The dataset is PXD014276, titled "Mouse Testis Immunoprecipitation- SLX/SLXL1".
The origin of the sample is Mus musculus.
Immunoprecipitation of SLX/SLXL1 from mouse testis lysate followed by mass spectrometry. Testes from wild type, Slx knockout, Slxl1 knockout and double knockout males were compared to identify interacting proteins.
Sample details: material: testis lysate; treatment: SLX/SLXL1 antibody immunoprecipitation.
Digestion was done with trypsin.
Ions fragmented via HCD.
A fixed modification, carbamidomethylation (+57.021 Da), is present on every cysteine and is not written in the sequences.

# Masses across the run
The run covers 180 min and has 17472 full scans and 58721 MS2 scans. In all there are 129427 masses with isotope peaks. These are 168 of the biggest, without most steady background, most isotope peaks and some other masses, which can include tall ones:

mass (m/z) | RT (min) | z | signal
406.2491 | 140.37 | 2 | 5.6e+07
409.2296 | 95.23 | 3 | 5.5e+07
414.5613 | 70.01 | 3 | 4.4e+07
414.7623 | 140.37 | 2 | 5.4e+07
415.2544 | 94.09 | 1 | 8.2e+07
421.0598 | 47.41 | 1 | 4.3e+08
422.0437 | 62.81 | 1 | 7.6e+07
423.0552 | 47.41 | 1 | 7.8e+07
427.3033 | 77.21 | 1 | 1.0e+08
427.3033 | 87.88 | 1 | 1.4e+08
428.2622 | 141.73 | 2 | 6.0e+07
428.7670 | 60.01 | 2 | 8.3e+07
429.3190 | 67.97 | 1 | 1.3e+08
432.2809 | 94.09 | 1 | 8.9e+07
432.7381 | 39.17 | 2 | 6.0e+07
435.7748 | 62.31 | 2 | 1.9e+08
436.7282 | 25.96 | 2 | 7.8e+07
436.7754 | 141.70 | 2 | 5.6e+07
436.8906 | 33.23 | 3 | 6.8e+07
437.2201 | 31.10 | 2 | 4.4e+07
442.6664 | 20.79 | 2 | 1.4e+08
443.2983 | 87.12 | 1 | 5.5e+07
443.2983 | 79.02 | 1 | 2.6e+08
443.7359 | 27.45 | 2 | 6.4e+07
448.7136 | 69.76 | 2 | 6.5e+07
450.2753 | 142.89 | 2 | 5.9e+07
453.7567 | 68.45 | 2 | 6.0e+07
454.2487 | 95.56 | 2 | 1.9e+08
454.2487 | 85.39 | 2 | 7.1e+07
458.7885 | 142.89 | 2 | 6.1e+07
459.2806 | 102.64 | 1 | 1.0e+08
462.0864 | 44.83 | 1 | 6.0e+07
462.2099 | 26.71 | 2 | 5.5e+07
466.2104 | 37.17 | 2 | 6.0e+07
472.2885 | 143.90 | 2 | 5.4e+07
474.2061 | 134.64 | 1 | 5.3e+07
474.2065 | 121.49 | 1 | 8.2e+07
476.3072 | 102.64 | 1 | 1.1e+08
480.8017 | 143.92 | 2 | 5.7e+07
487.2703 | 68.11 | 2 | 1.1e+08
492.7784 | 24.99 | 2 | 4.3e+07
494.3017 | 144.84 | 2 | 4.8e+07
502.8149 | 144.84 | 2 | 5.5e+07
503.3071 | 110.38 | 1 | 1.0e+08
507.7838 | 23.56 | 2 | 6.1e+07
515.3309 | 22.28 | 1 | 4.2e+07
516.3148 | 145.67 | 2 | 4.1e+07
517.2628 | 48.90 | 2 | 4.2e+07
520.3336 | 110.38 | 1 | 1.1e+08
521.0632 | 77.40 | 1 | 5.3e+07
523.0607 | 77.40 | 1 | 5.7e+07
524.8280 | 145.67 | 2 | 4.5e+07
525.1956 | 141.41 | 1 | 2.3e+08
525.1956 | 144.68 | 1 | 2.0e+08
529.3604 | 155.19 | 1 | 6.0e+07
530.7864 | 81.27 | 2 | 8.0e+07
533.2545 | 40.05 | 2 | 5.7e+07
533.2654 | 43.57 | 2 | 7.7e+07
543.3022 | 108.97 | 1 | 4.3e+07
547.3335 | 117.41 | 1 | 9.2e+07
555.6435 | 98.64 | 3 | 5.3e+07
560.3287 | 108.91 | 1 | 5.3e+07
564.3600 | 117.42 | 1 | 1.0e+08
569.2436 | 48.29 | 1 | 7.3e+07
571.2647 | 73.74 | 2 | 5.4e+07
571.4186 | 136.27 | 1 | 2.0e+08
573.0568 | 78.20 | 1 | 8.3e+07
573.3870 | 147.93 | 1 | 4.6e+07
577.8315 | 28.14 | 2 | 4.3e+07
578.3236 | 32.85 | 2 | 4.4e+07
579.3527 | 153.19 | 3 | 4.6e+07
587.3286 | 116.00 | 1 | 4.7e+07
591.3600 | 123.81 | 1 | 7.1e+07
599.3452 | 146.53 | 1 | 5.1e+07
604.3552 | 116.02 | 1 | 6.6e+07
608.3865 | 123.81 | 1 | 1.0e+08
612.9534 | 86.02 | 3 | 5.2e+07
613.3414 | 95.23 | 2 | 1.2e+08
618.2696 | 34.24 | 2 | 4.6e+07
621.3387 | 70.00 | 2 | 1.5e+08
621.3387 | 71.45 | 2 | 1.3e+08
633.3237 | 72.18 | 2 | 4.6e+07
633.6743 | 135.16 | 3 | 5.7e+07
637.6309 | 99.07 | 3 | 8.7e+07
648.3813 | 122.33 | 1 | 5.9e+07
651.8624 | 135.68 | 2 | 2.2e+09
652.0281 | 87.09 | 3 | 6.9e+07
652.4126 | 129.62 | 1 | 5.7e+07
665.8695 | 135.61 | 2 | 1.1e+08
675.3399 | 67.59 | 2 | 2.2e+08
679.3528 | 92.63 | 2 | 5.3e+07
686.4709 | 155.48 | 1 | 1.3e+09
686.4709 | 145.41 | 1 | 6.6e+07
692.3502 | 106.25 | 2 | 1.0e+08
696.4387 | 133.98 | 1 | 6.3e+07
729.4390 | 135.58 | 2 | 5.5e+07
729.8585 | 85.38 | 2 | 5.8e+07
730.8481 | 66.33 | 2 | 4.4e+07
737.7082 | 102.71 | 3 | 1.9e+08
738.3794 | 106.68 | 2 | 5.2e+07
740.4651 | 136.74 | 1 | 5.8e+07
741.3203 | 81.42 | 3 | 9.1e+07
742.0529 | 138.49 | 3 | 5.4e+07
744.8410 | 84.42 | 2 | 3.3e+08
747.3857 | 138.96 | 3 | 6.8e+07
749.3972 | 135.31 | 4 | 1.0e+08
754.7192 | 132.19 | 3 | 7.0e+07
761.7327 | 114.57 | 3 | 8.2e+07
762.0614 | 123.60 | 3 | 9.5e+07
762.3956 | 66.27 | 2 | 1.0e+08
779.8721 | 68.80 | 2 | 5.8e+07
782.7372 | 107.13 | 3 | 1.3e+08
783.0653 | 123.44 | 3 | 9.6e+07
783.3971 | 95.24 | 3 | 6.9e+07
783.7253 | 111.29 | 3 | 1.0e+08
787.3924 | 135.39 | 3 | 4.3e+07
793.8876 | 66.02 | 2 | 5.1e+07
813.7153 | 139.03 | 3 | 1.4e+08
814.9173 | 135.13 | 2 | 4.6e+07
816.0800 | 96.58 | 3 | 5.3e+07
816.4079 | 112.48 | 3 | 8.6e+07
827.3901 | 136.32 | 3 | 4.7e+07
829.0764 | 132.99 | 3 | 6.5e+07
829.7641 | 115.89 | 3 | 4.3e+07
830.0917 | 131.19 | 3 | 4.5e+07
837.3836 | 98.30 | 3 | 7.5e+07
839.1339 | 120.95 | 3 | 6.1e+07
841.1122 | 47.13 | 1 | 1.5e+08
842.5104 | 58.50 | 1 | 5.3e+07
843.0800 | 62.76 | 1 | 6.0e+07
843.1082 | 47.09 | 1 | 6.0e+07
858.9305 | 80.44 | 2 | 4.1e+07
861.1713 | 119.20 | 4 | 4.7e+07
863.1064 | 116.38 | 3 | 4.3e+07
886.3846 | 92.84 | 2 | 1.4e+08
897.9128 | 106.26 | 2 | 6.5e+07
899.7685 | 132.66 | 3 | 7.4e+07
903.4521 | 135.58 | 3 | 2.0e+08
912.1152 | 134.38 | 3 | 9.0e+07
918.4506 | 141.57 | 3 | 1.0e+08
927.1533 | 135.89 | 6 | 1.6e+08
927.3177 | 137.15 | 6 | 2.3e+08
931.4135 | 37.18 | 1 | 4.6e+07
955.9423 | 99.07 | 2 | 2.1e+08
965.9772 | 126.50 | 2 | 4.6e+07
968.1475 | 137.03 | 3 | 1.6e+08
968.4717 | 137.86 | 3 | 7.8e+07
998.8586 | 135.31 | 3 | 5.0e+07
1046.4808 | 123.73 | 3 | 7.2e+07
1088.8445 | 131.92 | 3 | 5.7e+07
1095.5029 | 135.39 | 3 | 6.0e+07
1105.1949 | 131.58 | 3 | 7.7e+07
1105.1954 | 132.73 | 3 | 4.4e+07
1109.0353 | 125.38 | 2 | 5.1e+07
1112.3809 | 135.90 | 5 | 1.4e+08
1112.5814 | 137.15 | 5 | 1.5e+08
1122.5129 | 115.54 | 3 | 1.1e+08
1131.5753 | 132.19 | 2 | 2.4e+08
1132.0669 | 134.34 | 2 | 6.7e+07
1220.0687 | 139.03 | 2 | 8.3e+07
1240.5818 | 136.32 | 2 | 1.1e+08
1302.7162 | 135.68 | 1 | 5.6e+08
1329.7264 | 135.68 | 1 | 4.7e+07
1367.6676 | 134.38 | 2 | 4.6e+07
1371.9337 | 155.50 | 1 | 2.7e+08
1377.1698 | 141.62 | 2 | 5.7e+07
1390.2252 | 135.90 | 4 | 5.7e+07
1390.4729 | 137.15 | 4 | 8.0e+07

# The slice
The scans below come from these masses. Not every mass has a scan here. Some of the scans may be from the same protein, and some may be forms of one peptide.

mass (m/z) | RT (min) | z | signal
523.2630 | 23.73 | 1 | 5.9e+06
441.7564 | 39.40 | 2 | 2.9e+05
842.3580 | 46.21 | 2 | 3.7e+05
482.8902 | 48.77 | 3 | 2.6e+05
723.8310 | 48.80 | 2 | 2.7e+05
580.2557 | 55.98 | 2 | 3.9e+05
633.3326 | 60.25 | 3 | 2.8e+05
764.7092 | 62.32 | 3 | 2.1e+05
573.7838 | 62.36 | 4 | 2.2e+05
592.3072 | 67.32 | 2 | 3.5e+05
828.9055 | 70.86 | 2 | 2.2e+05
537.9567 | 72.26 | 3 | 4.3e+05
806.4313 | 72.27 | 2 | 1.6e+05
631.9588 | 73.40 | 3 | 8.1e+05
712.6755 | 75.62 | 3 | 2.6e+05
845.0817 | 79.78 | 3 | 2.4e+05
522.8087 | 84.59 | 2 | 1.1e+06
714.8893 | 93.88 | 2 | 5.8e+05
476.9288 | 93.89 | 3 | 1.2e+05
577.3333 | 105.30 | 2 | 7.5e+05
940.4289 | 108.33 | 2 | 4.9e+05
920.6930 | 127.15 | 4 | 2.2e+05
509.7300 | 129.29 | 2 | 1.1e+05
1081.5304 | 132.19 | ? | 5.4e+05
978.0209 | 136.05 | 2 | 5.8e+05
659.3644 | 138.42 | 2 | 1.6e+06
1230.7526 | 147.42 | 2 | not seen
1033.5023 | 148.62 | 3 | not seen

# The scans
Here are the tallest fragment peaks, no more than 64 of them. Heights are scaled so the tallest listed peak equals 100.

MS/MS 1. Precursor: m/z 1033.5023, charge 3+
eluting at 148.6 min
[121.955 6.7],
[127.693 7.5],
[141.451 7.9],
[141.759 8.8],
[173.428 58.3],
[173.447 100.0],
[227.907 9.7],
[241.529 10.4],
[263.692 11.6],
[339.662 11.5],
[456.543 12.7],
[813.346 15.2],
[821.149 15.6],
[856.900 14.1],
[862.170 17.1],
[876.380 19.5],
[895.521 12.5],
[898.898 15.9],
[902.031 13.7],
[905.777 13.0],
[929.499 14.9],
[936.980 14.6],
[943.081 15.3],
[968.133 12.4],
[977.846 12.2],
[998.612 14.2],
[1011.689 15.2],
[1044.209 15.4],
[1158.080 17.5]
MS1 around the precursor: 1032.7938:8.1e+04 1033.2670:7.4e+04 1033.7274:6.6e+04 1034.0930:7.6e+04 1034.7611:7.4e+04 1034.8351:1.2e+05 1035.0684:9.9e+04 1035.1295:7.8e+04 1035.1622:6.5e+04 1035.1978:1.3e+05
Ions assigned: no ion series assigned
Ranked matches: unidentified

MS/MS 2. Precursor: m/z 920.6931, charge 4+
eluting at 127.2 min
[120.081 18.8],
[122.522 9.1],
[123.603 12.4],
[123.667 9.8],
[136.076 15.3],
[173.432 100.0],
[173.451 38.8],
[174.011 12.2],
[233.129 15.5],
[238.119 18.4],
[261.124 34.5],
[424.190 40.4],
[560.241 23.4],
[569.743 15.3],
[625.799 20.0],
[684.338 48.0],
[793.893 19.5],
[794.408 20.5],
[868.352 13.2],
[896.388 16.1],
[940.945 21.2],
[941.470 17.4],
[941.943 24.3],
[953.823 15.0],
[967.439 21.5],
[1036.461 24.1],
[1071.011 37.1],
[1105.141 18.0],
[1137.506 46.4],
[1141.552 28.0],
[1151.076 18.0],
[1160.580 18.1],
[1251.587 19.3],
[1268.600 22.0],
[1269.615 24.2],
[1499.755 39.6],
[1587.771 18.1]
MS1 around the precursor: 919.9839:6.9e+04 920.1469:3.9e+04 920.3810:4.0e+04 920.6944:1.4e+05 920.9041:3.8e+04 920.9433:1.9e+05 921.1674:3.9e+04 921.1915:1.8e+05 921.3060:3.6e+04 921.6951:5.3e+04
Ions assigned: imm(F) at 120.081; imm(Y) at 136.076; int. PY-CO at 233.129; int. PY at 261.124; int. PYY at 424.190; b11-NH3²⁺ at 569.743; b12-H2O²⁺ at 625.799; y5 at 684.338; y13²⁺ at 793.893; b8 at 896.388; y15²⁺ at 940.945; b9 at 967.439; b10-H2O at 1036.461; y17²⁺ at 1071.011; b11-H2O at 1137.506; y9 at 1160.580; b12-NH3 at 1251.587; b12 at 1268.600; b12 13C at 1269.615; y12 at 1499.755
Ranked matches:
#1 VLENHGDMASTLIGTPYYMSPELFSNKPYNYK - 0.90
From: Serine/threonine-protein kinase Nek4 (Nek4, Q9Z1J2)

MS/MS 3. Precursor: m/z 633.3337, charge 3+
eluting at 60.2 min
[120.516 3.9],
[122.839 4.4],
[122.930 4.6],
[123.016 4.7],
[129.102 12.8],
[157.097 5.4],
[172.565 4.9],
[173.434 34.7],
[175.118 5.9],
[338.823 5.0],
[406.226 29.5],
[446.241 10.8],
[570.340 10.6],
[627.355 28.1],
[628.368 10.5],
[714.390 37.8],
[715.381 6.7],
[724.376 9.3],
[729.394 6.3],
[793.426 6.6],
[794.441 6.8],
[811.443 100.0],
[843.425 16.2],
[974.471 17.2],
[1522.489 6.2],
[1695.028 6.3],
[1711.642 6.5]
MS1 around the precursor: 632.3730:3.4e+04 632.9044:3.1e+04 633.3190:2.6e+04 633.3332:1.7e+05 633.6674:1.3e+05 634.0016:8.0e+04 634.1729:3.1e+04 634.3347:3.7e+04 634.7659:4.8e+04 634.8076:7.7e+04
Ions assigned: y1 at 175.118; y8²⁺ at 406.226; y5 at 570.340; y6 at 627.355; b6 at 714.390; y8-H2O at 793.426; y8 at 811.443; b7 at 843.425; b8 at 974.471
Ranked matches:
#1 LKQSQEEMLPSGPAVQR - 0.90
From: Serine/threonine-protein kinase Nek4 (Nek4, Q9Z1J2)

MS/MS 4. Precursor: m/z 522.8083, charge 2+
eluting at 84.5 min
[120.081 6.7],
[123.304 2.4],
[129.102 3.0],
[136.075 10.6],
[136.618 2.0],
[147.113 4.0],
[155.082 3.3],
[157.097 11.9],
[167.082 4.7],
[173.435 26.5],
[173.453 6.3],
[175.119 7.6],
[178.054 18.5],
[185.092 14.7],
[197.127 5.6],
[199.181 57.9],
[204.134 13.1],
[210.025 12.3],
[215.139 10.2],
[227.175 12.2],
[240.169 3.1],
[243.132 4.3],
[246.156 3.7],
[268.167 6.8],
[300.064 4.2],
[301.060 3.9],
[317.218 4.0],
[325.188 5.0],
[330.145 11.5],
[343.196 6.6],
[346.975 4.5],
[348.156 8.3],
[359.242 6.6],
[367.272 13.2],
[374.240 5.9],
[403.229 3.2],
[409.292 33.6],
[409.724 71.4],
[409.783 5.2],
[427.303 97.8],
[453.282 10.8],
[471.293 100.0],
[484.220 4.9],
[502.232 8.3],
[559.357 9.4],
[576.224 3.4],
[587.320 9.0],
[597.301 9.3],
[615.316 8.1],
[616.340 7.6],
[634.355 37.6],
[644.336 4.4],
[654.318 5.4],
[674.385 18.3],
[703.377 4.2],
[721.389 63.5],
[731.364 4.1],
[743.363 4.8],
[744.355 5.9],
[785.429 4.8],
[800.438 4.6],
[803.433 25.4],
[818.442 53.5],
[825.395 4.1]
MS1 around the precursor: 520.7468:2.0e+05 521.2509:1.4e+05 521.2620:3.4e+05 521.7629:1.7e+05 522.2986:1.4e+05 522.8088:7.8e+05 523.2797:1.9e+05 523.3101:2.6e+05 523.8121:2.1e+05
Ions assigned: y1-H2O at 129.102; imm(Y) at 136.075; y1 at 147.113; int. PG at 155.082; int. PS-CO at 157.097; int. PS-H2O at 167.082; int. PS at 185.092; a2 at 199.181; y2 at 204.134; b2 at 227.175; int. PGI at 268.167; y3 at 317.218; int. PGIG at 325.188; int. PSY-H2O at 330.145; int. PSY at 348.156; y4 at 374.240; y8²⁺ at 409.724; y5 at 471.293; int. PSYPG at 502.232; int. PSYPGI at 615.316; y6 at 634.355; y7-H2O at 703.377; y7 at 721.389; y8 at 818.442
Ranked matches:
#1 LLPSYPGIGK - 0.99
From: Serine/threonine-protein kinase Nek4 (Nek4, Q9Z1J2)

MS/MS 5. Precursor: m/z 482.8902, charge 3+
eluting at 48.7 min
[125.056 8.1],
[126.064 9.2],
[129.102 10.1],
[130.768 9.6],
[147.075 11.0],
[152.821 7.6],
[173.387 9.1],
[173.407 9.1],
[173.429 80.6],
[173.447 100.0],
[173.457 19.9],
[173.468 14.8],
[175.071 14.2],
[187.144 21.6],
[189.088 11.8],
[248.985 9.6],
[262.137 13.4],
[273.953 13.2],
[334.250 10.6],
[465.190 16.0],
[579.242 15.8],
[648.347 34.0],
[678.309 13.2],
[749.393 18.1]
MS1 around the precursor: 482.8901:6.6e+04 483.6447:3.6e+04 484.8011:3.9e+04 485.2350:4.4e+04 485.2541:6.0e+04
Ions assigned: y1-H2O at 129.102; a2 at 147.075; b2 at 175.071; y2 at 262.137; y5 at 579.242; y6 at 678.309
Ranked matches:
#1 SSEGSALHVMGEDK - 0.90
From: Serine/threonine-protein kinase Nek4 (Nek4, Q9Z1J2)

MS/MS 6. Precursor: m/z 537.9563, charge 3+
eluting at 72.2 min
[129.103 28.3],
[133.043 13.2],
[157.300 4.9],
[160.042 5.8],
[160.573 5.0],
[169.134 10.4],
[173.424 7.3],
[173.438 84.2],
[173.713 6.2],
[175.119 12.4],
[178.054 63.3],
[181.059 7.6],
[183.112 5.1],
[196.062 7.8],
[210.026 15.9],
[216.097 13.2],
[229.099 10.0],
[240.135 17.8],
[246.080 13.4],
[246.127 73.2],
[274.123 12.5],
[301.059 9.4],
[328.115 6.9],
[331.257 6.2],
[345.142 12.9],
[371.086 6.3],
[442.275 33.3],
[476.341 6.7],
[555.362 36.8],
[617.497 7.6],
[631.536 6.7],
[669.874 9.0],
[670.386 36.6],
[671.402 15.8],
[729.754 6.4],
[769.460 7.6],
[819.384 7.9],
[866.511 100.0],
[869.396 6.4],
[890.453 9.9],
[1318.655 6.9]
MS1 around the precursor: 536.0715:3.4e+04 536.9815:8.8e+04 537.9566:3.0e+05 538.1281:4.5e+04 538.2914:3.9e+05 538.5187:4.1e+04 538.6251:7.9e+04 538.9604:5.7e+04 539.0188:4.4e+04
Ions assigned: a1 at 133.043; y1 at 175.119; int. SQ at 216.097; a2 at 246.127; b2 at 274.123; int. SQE at 345.142; y4 at 442.275; y5 at 555.362; y12²⁺ at 669.874; y6 at 670.386; y7 at 769.460; y8 at 866.511
Ranked matches:
#1 CLSQEKPVDIGPLR - 0.99
From: Serine/threonine-protein kinase Nek4 (Nek4, Q9Z1J2)

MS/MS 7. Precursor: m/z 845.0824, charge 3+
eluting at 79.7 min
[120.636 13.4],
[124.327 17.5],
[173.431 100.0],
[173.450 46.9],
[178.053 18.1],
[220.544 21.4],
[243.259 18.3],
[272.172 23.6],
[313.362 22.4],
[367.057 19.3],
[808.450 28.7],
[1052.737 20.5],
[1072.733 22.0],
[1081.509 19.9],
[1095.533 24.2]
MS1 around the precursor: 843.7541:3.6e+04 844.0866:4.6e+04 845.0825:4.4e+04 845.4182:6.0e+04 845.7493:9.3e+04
Ions assigned: y2 at 272.172; y19²⁺ at 1081.509; y9 at 1095.533
Ranked matches:
#1 DQKPDQDQVTGIIENQDSIHPR - 0.60
From: Serine/threonine-protein kinase Nek4 (Nek4, Q9Z1J2), if the peptide is right

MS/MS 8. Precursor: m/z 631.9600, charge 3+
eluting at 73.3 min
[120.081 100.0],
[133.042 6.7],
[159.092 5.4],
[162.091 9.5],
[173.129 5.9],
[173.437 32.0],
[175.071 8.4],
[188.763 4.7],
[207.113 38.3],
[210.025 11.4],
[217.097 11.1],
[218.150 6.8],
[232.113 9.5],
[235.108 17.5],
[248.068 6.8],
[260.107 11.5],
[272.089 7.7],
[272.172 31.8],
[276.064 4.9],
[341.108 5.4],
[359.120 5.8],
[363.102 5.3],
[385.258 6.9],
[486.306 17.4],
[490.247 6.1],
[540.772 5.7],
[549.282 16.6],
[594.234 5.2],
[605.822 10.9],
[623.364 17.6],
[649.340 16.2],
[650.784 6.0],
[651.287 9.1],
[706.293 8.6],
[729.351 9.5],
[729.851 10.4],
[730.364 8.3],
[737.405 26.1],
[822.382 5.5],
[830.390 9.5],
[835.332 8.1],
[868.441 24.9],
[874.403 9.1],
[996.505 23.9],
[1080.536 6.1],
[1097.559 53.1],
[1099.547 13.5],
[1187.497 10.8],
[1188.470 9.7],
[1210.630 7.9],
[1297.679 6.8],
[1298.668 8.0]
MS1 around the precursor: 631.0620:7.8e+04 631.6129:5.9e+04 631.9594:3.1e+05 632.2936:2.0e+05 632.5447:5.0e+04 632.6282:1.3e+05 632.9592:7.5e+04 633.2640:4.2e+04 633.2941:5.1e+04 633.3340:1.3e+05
Ions assigned: imm(F) at 120.081; imm(C(cam)) at 133.042; int. SS at 175.071; a2 at 207.113; b2-H2O at 217.097; int. QM-CO at 232.113; b2 at 235.108; int. CS at 248.068; int. QM at 260.107; y2 at 272.172; int. DC at 276.064; y3 at 385.258; y4 at 486.306; y8-NH3²⁺ at 490.247; y9-NH3²⁺ at 540.772; y9²⁺ at 549.282; y10²⁺ at 605.822; y5 at 623.364; y11²⁺ at 649.340; y12²⁺ at 729.351; y12²⁺ 13C at 729.851; y6 at 737.405; y14²⁺ at 830.390; y7 at 868.441; y8 at 996.505; y9-NH3 at 1080.536; y9 at 1097.559; y10 at 1210.630; y11 at 1297.679
Ranked matches:
#1 FSSDCSITQMNHTLPR - 0.99
From: Serine/threonine-protein kinase Nek4 (Nek4, Q9Z1J2)

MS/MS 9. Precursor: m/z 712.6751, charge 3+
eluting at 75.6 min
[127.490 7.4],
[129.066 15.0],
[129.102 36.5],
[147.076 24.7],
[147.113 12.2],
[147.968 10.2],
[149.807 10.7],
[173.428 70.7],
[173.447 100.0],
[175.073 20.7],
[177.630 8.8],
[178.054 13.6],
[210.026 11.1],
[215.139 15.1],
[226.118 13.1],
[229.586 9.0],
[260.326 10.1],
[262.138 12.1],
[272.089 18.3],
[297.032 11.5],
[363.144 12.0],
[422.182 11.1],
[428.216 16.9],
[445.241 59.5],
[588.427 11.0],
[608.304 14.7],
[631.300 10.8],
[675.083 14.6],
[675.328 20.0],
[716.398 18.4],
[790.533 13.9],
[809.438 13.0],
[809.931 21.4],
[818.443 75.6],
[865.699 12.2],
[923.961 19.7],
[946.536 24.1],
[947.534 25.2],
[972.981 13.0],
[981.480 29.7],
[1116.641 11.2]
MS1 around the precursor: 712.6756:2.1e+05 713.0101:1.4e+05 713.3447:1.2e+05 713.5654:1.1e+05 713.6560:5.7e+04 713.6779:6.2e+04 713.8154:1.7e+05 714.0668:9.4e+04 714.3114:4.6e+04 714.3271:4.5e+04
Ions assigned: y1-H2O at 129.102; a2 at 147.076; y1 at 147.113; b2 at 175.073; b3-H2O at 272.089; y4-NH3 at 428.216; y4 at 445.241; y5 at 608.304; y13²⁺ at 716.398; y7 at 818.443; y18²⁺ at 923.961; y8 at 946.536; y8 13C at 947.534; y19²⁺ at 981.480
Ranked matches:
#1 SSDGGDGEGSELVKPLYPSNK - 0.90
From: Serine/threonine-protein kinase Nek4 (Nek4, Q9Z1J2)

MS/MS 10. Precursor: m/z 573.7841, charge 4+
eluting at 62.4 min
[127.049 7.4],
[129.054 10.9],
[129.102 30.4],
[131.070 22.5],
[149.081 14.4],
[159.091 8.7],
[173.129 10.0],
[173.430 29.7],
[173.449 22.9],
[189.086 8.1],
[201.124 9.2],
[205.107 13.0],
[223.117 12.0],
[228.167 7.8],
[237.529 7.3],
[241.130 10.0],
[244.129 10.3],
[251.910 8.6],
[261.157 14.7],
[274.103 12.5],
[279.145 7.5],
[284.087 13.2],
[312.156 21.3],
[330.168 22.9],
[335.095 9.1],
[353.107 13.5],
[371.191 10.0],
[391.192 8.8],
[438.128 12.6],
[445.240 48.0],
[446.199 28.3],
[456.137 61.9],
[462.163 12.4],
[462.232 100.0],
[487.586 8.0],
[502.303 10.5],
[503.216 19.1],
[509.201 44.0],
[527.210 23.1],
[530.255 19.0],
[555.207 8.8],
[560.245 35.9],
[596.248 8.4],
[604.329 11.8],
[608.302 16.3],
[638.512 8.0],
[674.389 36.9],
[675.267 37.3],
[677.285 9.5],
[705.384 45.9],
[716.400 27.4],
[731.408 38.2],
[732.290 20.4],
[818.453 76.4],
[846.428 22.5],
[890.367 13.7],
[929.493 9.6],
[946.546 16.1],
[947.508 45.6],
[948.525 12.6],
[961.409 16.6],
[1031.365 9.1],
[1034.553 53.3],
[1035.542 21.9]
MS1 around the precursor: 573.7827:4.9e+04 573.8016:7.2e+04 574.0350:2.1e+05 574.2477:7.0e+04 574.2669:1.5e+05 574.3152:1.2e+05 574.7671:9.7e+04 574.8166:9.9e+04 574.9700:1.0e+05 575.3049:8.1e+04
Compared with scan 9, the neutral mass is about 156.10 Da heavier. Shared peaks include that scan's y4, y5, y7, y8 and y13²⁺.
Ions assigned: y1-H2O at 129.102; y2-NH3 at 244.129; y2 at 261.157; int. EGS at 274.103; int. SEL-H2O at 312.156; int. SEL at 330.168; y4 at 445.240; b4 at 446.199; int. KPLY at 502.303; b5 at 503.216; b6 at 560.245; y5 at 608.302; b7 at 675.267; y13²⁺ at 716.400; b8 at 732.290; y7 at 818.453; y8-NH3 at 929.493; y8 at 946.546
Ranked matches:
#1 RSSDGGDGEGSELVKPLYPSNK - 0.99
From: Serine/threonine-protein kinase Nek4 (Nek4, Q9Z1J2)

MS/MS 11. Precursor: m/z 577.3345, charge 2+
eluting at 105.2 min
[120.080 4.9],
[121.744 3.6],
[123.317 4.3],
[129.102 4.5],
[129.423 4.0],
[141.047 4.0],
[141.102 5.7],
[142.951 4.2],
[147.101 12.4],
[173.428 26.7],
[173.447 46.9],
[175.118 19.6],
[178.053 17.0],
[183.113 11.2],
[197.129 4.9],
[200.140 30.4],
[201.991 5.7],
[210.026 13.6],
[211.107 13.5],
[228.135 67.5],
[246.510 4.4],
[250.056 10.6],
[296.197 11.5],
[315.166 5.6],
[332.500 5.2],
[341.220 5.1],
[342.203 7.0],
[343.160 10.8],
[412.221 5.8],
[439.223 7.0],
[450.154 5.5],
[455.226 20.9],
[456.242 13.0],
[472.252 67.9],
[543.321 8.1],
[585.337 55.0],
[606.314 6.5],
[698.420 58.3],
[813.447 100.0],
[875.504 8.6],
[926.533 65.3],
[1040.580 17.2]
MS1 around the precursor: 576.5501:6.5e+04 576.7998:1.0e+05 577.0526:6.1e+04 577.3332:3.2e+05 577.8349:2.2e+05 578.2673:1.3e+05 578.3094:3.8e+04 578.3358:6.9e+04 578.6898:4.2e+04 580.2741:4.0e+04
Ions assigned: y1 at 175.118; a2 at 200.140; b2-NH3 at 211.107; b2 at 228.135; b3 at 341.220; int. IDI at 342.203; int. NID at 343.160; b4-NH3 at 439.223; y4-NH3 at 455.226; b4 at 456.242; y4 at 472.252; y5 at 585.337; y6 at 698.420; y7 at 813.447; y8 at 926.533; y9 at 1040.580
Ranked matches:
#1 INIDILPAER - 0.99
From: Serine/threonine-protein kinase Nek4 (Nek4, Q9Z1J2)

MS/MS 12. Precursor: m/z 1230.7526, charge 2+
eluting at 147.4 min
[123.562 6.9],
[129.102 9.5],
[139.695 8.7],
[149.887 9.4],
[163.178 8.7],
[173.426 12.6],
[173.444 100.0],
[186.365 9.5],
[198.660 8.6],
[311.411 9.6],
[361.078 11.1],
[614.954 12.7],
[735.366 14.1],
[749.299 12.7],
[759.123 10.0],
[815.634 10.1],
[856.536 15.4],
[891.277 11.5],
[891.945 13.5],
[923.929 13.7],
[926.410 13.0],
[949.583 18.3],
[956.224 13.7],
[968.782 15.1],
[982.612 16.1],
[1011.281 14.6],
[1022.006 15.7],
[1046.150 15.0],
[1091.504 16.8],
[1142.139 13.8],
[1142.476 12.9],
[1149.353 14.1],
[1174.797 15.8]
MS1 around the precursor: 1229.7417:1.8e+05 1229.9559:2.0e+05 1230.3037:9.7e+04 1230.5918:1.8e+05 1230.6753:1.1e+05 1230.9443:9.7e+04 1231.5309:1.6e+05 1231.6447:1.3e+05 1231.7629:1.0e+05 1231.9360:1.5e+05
Ions assigned: no ion series assigned
Ranked matches: no peptide assigned

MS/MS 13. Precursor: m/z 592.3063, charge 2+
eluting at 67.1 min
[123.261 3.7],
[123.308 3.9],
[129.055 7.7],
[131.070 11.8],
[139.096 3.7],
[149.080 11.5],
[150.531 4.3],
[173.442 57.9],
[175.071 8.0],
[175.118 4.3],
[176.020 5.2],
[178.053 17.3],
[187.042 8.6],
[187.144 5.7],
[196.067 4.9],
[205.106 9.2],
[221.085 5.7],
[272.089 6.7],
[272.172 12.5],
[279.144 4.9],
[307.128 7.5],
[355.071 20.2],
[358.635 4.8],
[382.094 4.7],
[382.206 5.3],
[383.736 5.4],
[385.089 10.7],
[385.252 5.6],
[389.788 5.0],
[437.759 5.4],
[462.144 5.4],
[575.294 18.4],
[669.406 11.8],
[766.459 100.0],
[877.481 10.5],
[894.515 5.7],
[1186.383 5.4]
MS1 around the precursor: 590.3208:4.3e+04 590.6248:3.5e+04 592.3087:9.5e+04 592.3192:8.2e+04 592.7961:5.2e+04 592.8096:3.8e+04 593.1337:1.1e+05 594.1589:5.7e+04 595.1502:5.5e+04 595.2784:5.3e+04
Ions assigned: b2 at 175.071; y1 at 175.118; b3-H2O at 272.089; y2 at 272.172; y7²⁺ at 383.736; y3 at 385.252; y6 at 669.406; y7 at 766.459; y8-NH3 at 877.481; y8 at 894.515
Ranked matches:
#1 SSDQPGNLLPR - 0.99
From: Serine/threonine-protein kinase Nek4 (Nek4, Q9Z1J2)

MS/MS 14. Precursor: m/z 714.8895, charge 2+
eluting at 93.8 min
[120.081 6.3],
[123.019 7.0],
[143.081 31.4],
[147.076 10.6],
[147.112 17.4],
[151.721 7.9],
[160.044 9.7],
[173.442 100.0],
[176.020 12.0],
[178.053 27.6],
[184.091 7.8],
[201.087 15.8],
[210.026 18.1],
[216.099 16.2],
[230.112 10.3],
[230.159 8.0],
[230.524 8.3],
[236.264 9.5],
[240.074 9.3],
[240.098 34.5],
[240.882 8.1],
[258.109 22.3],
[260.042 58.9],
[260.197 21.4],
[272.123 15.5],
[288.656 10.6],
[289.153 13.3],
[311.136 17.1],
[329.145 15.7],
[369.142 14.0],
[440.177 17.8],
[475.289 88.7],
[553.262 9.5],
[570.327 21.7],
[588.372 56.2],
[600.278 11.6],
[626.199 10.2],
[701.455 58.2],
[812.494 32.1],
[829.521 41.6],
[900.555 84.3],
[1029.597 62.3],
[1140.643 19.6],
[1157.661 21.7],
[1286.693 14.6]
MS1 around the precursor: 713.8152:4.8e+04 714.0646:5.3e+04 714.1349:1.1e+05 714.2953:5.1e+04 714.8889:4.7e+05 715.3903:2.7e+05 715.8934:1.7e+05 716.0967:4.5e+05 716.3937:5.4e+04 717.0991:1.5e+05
Ions assigned: b2 at 143.081; y1 at 147.112; int. AE at 201.087; int. SQ at 216.099; int. EQ-CO at 230.112; int. EQ-H2O at 240.098; int. EQ at 258.109; y2 at 260.197; b3 at 272.123; int. AEQ-H2O at 311.136; int. AEQ at 329.145; y4 at 475.289; y10-H2O²⁺ at 570.327; y5 at 588.372; y6 at 701.455; y7-NH3 at 812.494; y7 at 829.521; y8 at 900.555; y9 at 1029.597; y10-NH3 at 1140.643; y10 at 1157.661; y11 at 1286.693
Ranked matches:
#1 AAEQEAQLLSQLK - 0.99
From: Serine/threonine-protein kinase Nek4 (Nek4, Q9Z1J2)

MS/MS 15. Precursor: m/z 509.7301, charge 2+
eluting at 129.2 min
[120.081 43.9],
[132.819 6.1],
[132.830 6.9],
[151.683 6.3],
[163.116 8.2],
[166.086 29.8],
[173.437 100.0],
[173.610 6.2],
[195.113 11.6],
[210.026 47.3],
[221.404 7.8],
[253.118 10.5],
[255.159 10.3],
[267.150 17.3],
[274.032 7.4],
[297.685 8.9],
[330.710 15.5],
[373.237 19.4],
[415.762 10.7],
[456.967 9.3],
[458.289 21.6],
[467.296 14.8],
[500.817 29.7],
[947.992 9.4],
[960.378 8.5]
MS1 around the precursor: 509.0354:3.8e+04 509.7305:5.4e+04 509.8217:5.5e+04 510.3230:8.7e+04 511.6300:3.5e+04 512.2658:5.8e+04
Ions assigned: imm(F) at 120.081; y1 at 166.086; y2 at 253.118; a2 at 267.150
Ranked matches:
#1 FFEENVSF - 0.90
From: Serine/threonine-protein kinase Nek4 (Nek4, Q9Z1J2)

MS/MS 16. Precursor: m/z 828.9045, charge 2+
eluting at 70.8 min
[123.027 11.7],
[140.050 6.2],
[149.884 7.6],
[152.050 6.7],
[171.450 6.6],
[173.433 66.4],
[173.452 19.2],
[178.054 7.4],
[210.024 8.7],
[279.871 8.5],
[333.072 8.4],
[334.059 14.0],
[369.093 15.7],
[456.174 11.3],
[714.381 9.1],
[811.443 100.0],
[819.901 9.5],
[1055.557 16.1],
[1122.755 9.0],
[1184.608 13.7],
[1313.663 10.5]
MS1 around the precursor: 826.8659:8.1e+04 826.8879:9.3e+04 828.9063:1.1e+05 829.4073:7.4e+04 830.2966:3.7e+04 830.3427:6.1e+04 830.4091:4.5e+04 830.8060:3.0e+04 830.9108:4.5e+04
Ions assigned: b4-NH3 at 456.174; y7 at 714.381; y8 at 811.443; prec-H2O²⁺ at 819.901; y10 at 1055.557; y11 at 1184.608; y12 at 1313.663
Ranked matches:
#1 QSQEEMLPSGPAVQR - 0.90
From: Serine/threonine-protein kinase Nek4 (Nek4, Q9Z1J2)

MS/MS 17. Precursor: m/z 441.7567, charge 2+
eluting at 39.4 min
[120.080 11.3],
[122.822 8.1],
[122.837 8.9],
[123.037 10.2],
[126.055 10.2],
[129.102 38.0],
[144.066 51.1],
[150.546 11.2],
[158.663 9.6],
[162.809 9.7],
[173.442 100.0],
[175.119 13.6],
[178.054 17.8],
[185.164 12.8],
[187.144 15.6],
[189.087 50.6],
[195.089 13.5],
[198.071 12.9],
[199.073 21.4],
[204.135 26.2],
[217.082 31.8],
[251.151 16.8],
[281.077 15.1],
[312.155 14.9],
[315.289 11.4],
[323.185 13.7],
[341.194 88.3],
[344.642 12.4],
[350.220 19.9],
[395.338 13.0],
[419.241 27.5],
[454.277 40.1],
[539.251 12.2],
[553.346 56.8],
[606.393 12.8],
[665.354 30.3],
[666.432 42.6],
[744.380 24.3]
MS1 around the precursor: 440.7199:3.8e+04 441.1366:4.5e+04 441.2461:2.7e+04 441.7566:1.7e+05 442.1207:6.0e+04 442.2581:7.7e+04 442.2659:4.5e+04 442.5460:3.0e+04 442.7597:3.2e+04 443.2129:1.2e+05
Ions assigned: y1-H2O at 129.102; a2 at 189.087; b2-H2O at 199.073; y2 at 204.135; b2 at 217.082; b3-H2O at 312.155; y3-H2O at 323.185; y3 at 341.194; int. VLH at 350.220; y4 at 454.277; y5 at 553.346; y6 at 666.432
Ranked matches:
#1 DTLVLHGK - 0.99
From: Serine/threonine-protein kinase Nek4 (Nek4, Q9Z1J2)

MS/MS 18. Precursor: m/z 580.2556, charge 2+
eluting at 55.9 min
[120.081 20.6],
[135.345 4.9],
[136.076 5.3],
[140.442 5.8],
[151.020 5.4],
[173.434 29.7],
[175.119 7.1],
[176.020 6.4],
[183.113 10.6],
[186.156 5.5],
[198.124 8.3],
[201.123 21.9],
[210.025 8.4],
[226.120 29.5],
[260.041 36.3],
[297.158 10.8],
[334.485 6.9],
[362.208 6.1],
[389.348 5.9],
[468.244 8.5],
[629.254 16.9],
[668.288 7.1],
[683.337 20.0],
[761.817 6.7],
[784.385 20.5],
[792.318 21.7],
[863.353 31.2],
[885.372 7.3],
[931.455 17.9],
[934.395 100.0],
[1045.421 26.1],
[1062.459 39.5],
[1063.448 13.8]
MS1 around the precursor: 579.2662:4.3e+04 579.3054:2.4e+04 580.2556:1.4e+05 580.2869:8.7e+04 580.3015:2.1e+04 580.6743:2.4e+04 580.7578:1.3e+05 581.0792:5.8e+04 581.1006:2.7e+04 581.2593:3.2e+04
Ions assigned: imm(Y) at 136.076; y1 at 175.119; a2 at 198.124; b2 at 226.120; b3 at 297.158; y4 at 629.254; y5 at 792.318; y6 at 863.353; y7 at 934.395; y8-NH3 at 1045.421; y8 at 1062.459
Ranked matches:
#1 PQAAYCYMR - 0.99
From: Serine/threonine-protein kinase Nek4 (Nek4, Q9Z1J2)

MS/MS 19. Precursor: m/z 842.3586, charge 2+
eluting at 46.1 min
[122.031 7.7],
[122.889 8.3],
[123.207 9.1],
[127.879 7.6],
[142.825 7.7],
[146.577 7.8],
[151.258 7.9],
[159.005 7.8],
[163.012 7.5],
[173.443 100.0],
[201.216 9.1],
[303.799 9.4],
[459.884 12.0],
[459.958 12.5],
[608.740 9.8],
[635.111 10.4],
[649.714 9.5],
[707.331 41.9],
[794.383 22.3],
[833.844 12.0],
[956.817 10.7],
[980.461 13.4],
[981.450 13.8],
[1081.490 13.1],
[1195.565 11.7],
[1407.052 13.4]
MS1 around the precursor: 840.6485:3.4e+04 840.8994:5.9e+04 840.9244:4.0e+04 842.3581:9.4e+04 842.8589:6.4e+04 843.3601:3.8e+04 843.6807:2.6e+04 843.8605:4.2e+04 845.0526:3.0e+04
Ions assigned: y7 at 794.383; prec-NH3²⁺ at 833.844; y9 at 980.461; y10 at 1081.490
Ranked matches:
#1 QDMNNTGESCATISR - 0.60
From: Serine/threonine-protein kinase Nek4 (Nek4, Q9Z1J2), if the peptide is right

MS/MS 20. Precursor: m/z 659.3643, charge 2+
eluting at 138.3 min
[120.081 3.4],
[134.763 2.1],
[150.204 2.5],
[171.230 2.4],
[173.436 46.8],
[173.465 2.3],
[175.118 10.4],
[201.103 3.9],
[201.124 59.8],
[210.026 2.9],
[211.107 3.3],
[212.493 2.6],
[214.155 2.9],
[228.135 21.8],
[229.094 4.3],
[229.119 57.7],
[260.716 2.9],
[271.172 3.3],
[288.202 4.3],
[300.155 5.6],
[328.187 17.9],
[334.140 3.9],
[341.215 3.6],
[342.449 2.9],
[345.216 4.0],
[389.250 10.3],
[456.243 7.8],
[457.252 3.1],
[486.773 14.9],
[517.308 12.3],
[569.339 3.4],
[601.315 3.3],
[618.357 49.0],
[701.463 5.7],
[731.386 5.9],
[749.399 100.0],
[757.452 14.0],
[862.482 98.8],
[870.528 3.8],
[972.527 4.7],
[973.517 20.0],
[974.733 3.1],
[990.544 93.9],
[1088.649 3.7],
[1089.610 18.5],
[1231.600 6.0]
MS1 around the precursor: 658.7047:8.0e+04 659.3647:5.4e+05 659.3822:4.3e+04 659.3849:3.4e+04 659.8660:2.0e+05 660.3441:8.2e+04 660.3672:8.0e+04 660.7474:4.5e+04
Ions assigned: y1 at 175.118; a2 at 201.124; b2-H2O at 211.107; int. VQ at 228.135; b2 at 229.119; y2 at 288.202; b3 at 328.187; y3 at 389.250; b4 at 456.243; y8-H2O²⁺ at 486.773; y4 at 517.308; y5 at 618.357; y6-H2O at 731.386; y6 at 749.399; y7 at 862.482; y8-H2O at 972.527; y8-NH3 at 973.517; y8 at 990.544; y9 at 1089.610
Ranked matches:
#1 DLVQLMTQTLR - 0.99
From: Serine/threonine-protein kinase Nek4 (Nek4, Q9Z1J2)

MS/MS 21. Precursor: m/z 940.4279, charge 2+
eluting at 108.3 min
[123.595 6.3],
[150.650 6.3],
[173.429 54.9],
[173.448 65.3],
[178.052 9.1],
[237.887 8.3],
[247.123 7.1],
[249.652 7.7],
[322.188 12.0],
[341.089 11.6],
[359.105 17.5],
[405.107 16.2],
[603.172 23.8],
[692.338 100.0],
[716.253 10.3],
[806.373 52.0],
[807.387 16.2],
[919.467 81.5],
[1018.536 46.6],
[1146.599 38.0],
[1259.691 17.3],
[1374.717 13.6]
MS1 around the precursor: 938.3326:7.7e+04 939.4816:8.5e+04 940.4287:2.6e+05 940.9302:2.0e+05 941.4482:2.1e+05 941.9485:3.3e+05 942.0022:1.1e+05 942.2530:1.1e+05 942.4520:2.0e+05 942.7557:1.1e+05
Ions assigned: y2 at 322.188; b3-H2O at 359.105; int. CED at 405.107; b5-H2O at 603.172; y6 at 692.338; b6-H2O at 716.253; y7 at 806.373; y8 at 919.467; y9 at 1018.536; y10 at 1146.599; y11 at 1259.691; y12 at 1374.717
Ranked matches:
#1 ESCEDLQVLNPGSEFR - 0.99
From: Serine/threonine-protein kinase Nek4 (Nek4, Q9Z1J2)

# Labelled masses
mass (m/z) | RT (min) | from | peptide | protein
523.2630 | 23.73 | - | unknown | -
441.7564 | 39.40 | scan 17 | DTLVLHGK | Nek4
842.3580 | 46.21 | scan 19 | QDMNNTGESCATISR (uncertain) | Nek4, if the peptide is right
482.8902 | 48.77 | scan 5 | SSEGSALHVMGEDK | Nek4
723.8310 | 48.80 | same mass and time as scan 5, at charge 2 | SSEGSALHVMGEDK | Nek4
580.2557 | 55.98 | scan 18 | PQAAYCYMR | Nek4
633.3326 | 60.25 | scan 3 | LKQSQEEMLPSGPAVQR | Nek4
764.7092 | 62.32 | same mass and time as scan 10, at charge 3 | RSSDGGDGEGSELVKPLYPSNK | Nek4
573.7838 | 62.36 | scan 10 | RSSDGGDGEGSELVKPLYPSNK | Nek4
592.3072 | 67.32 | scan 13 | SSDQPGNLLPR | Nek4
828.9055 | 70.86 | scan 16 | QSQEEMLPSGPAVQR | Nek4
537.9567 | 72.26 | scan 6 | CLSQEKPVDIGPLR | Nek4
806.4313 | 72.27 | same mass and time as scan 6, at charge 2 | CLSQEKPVDIGPLR | Nek4
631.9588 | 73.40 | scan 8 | FSSDCSITQMNHTLPR | Nek4
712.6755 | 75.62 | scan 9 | SSDGGDGEGSELVKPLYPSNK | Nek4
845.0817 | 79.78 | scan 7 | DQKPDQDQVTGIIENQDSIHPR (uncertain) | Nek4, if the peptide is right
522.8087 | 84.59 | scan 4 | LLPSYPGIGK | Nek4
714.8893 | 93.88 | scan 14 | AAEQEAQLLSQLK | Nek4
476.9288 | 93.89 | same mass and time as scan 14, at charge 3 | AAEQEAQLLSQLK | Nek4
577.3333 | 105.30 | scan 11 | INIDILPAER | Nek4
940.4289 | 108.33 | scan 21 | ESCEDLQVLNPGSEFR | Nek4
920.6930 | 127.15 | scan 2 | VLENHGDMASTLIGTPYYMSPELFSNKPYNYK | Nek4
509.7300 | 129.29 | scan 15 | FFEENVSF | Nek4
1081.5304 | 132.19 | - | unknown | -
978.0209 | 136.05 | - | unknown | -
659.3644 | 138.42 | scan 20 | DLVQLMTQTLR | Nek4
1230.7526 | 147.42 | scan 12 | unknown | -
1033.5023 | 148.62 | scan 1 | unknown | -

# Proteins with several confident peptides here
- Scans 2, 3, 4, 5, 6, 8, 9, 10, 11, 13, 14, 15, 16, 17, 18, 20 and 21: 17 peptides of Serine/threonine-protein kinase Nek4 (Nek4, Q9Z1J2). These scans cover residues 2-10, 49-61, 155-186, 312-339, 366-375, 417-449, 511-520, 565-581, 603-618, 659-669, 674-689, 696-703 and 785-792 of its 792 residues. Scans 7 and 19 may belong here too.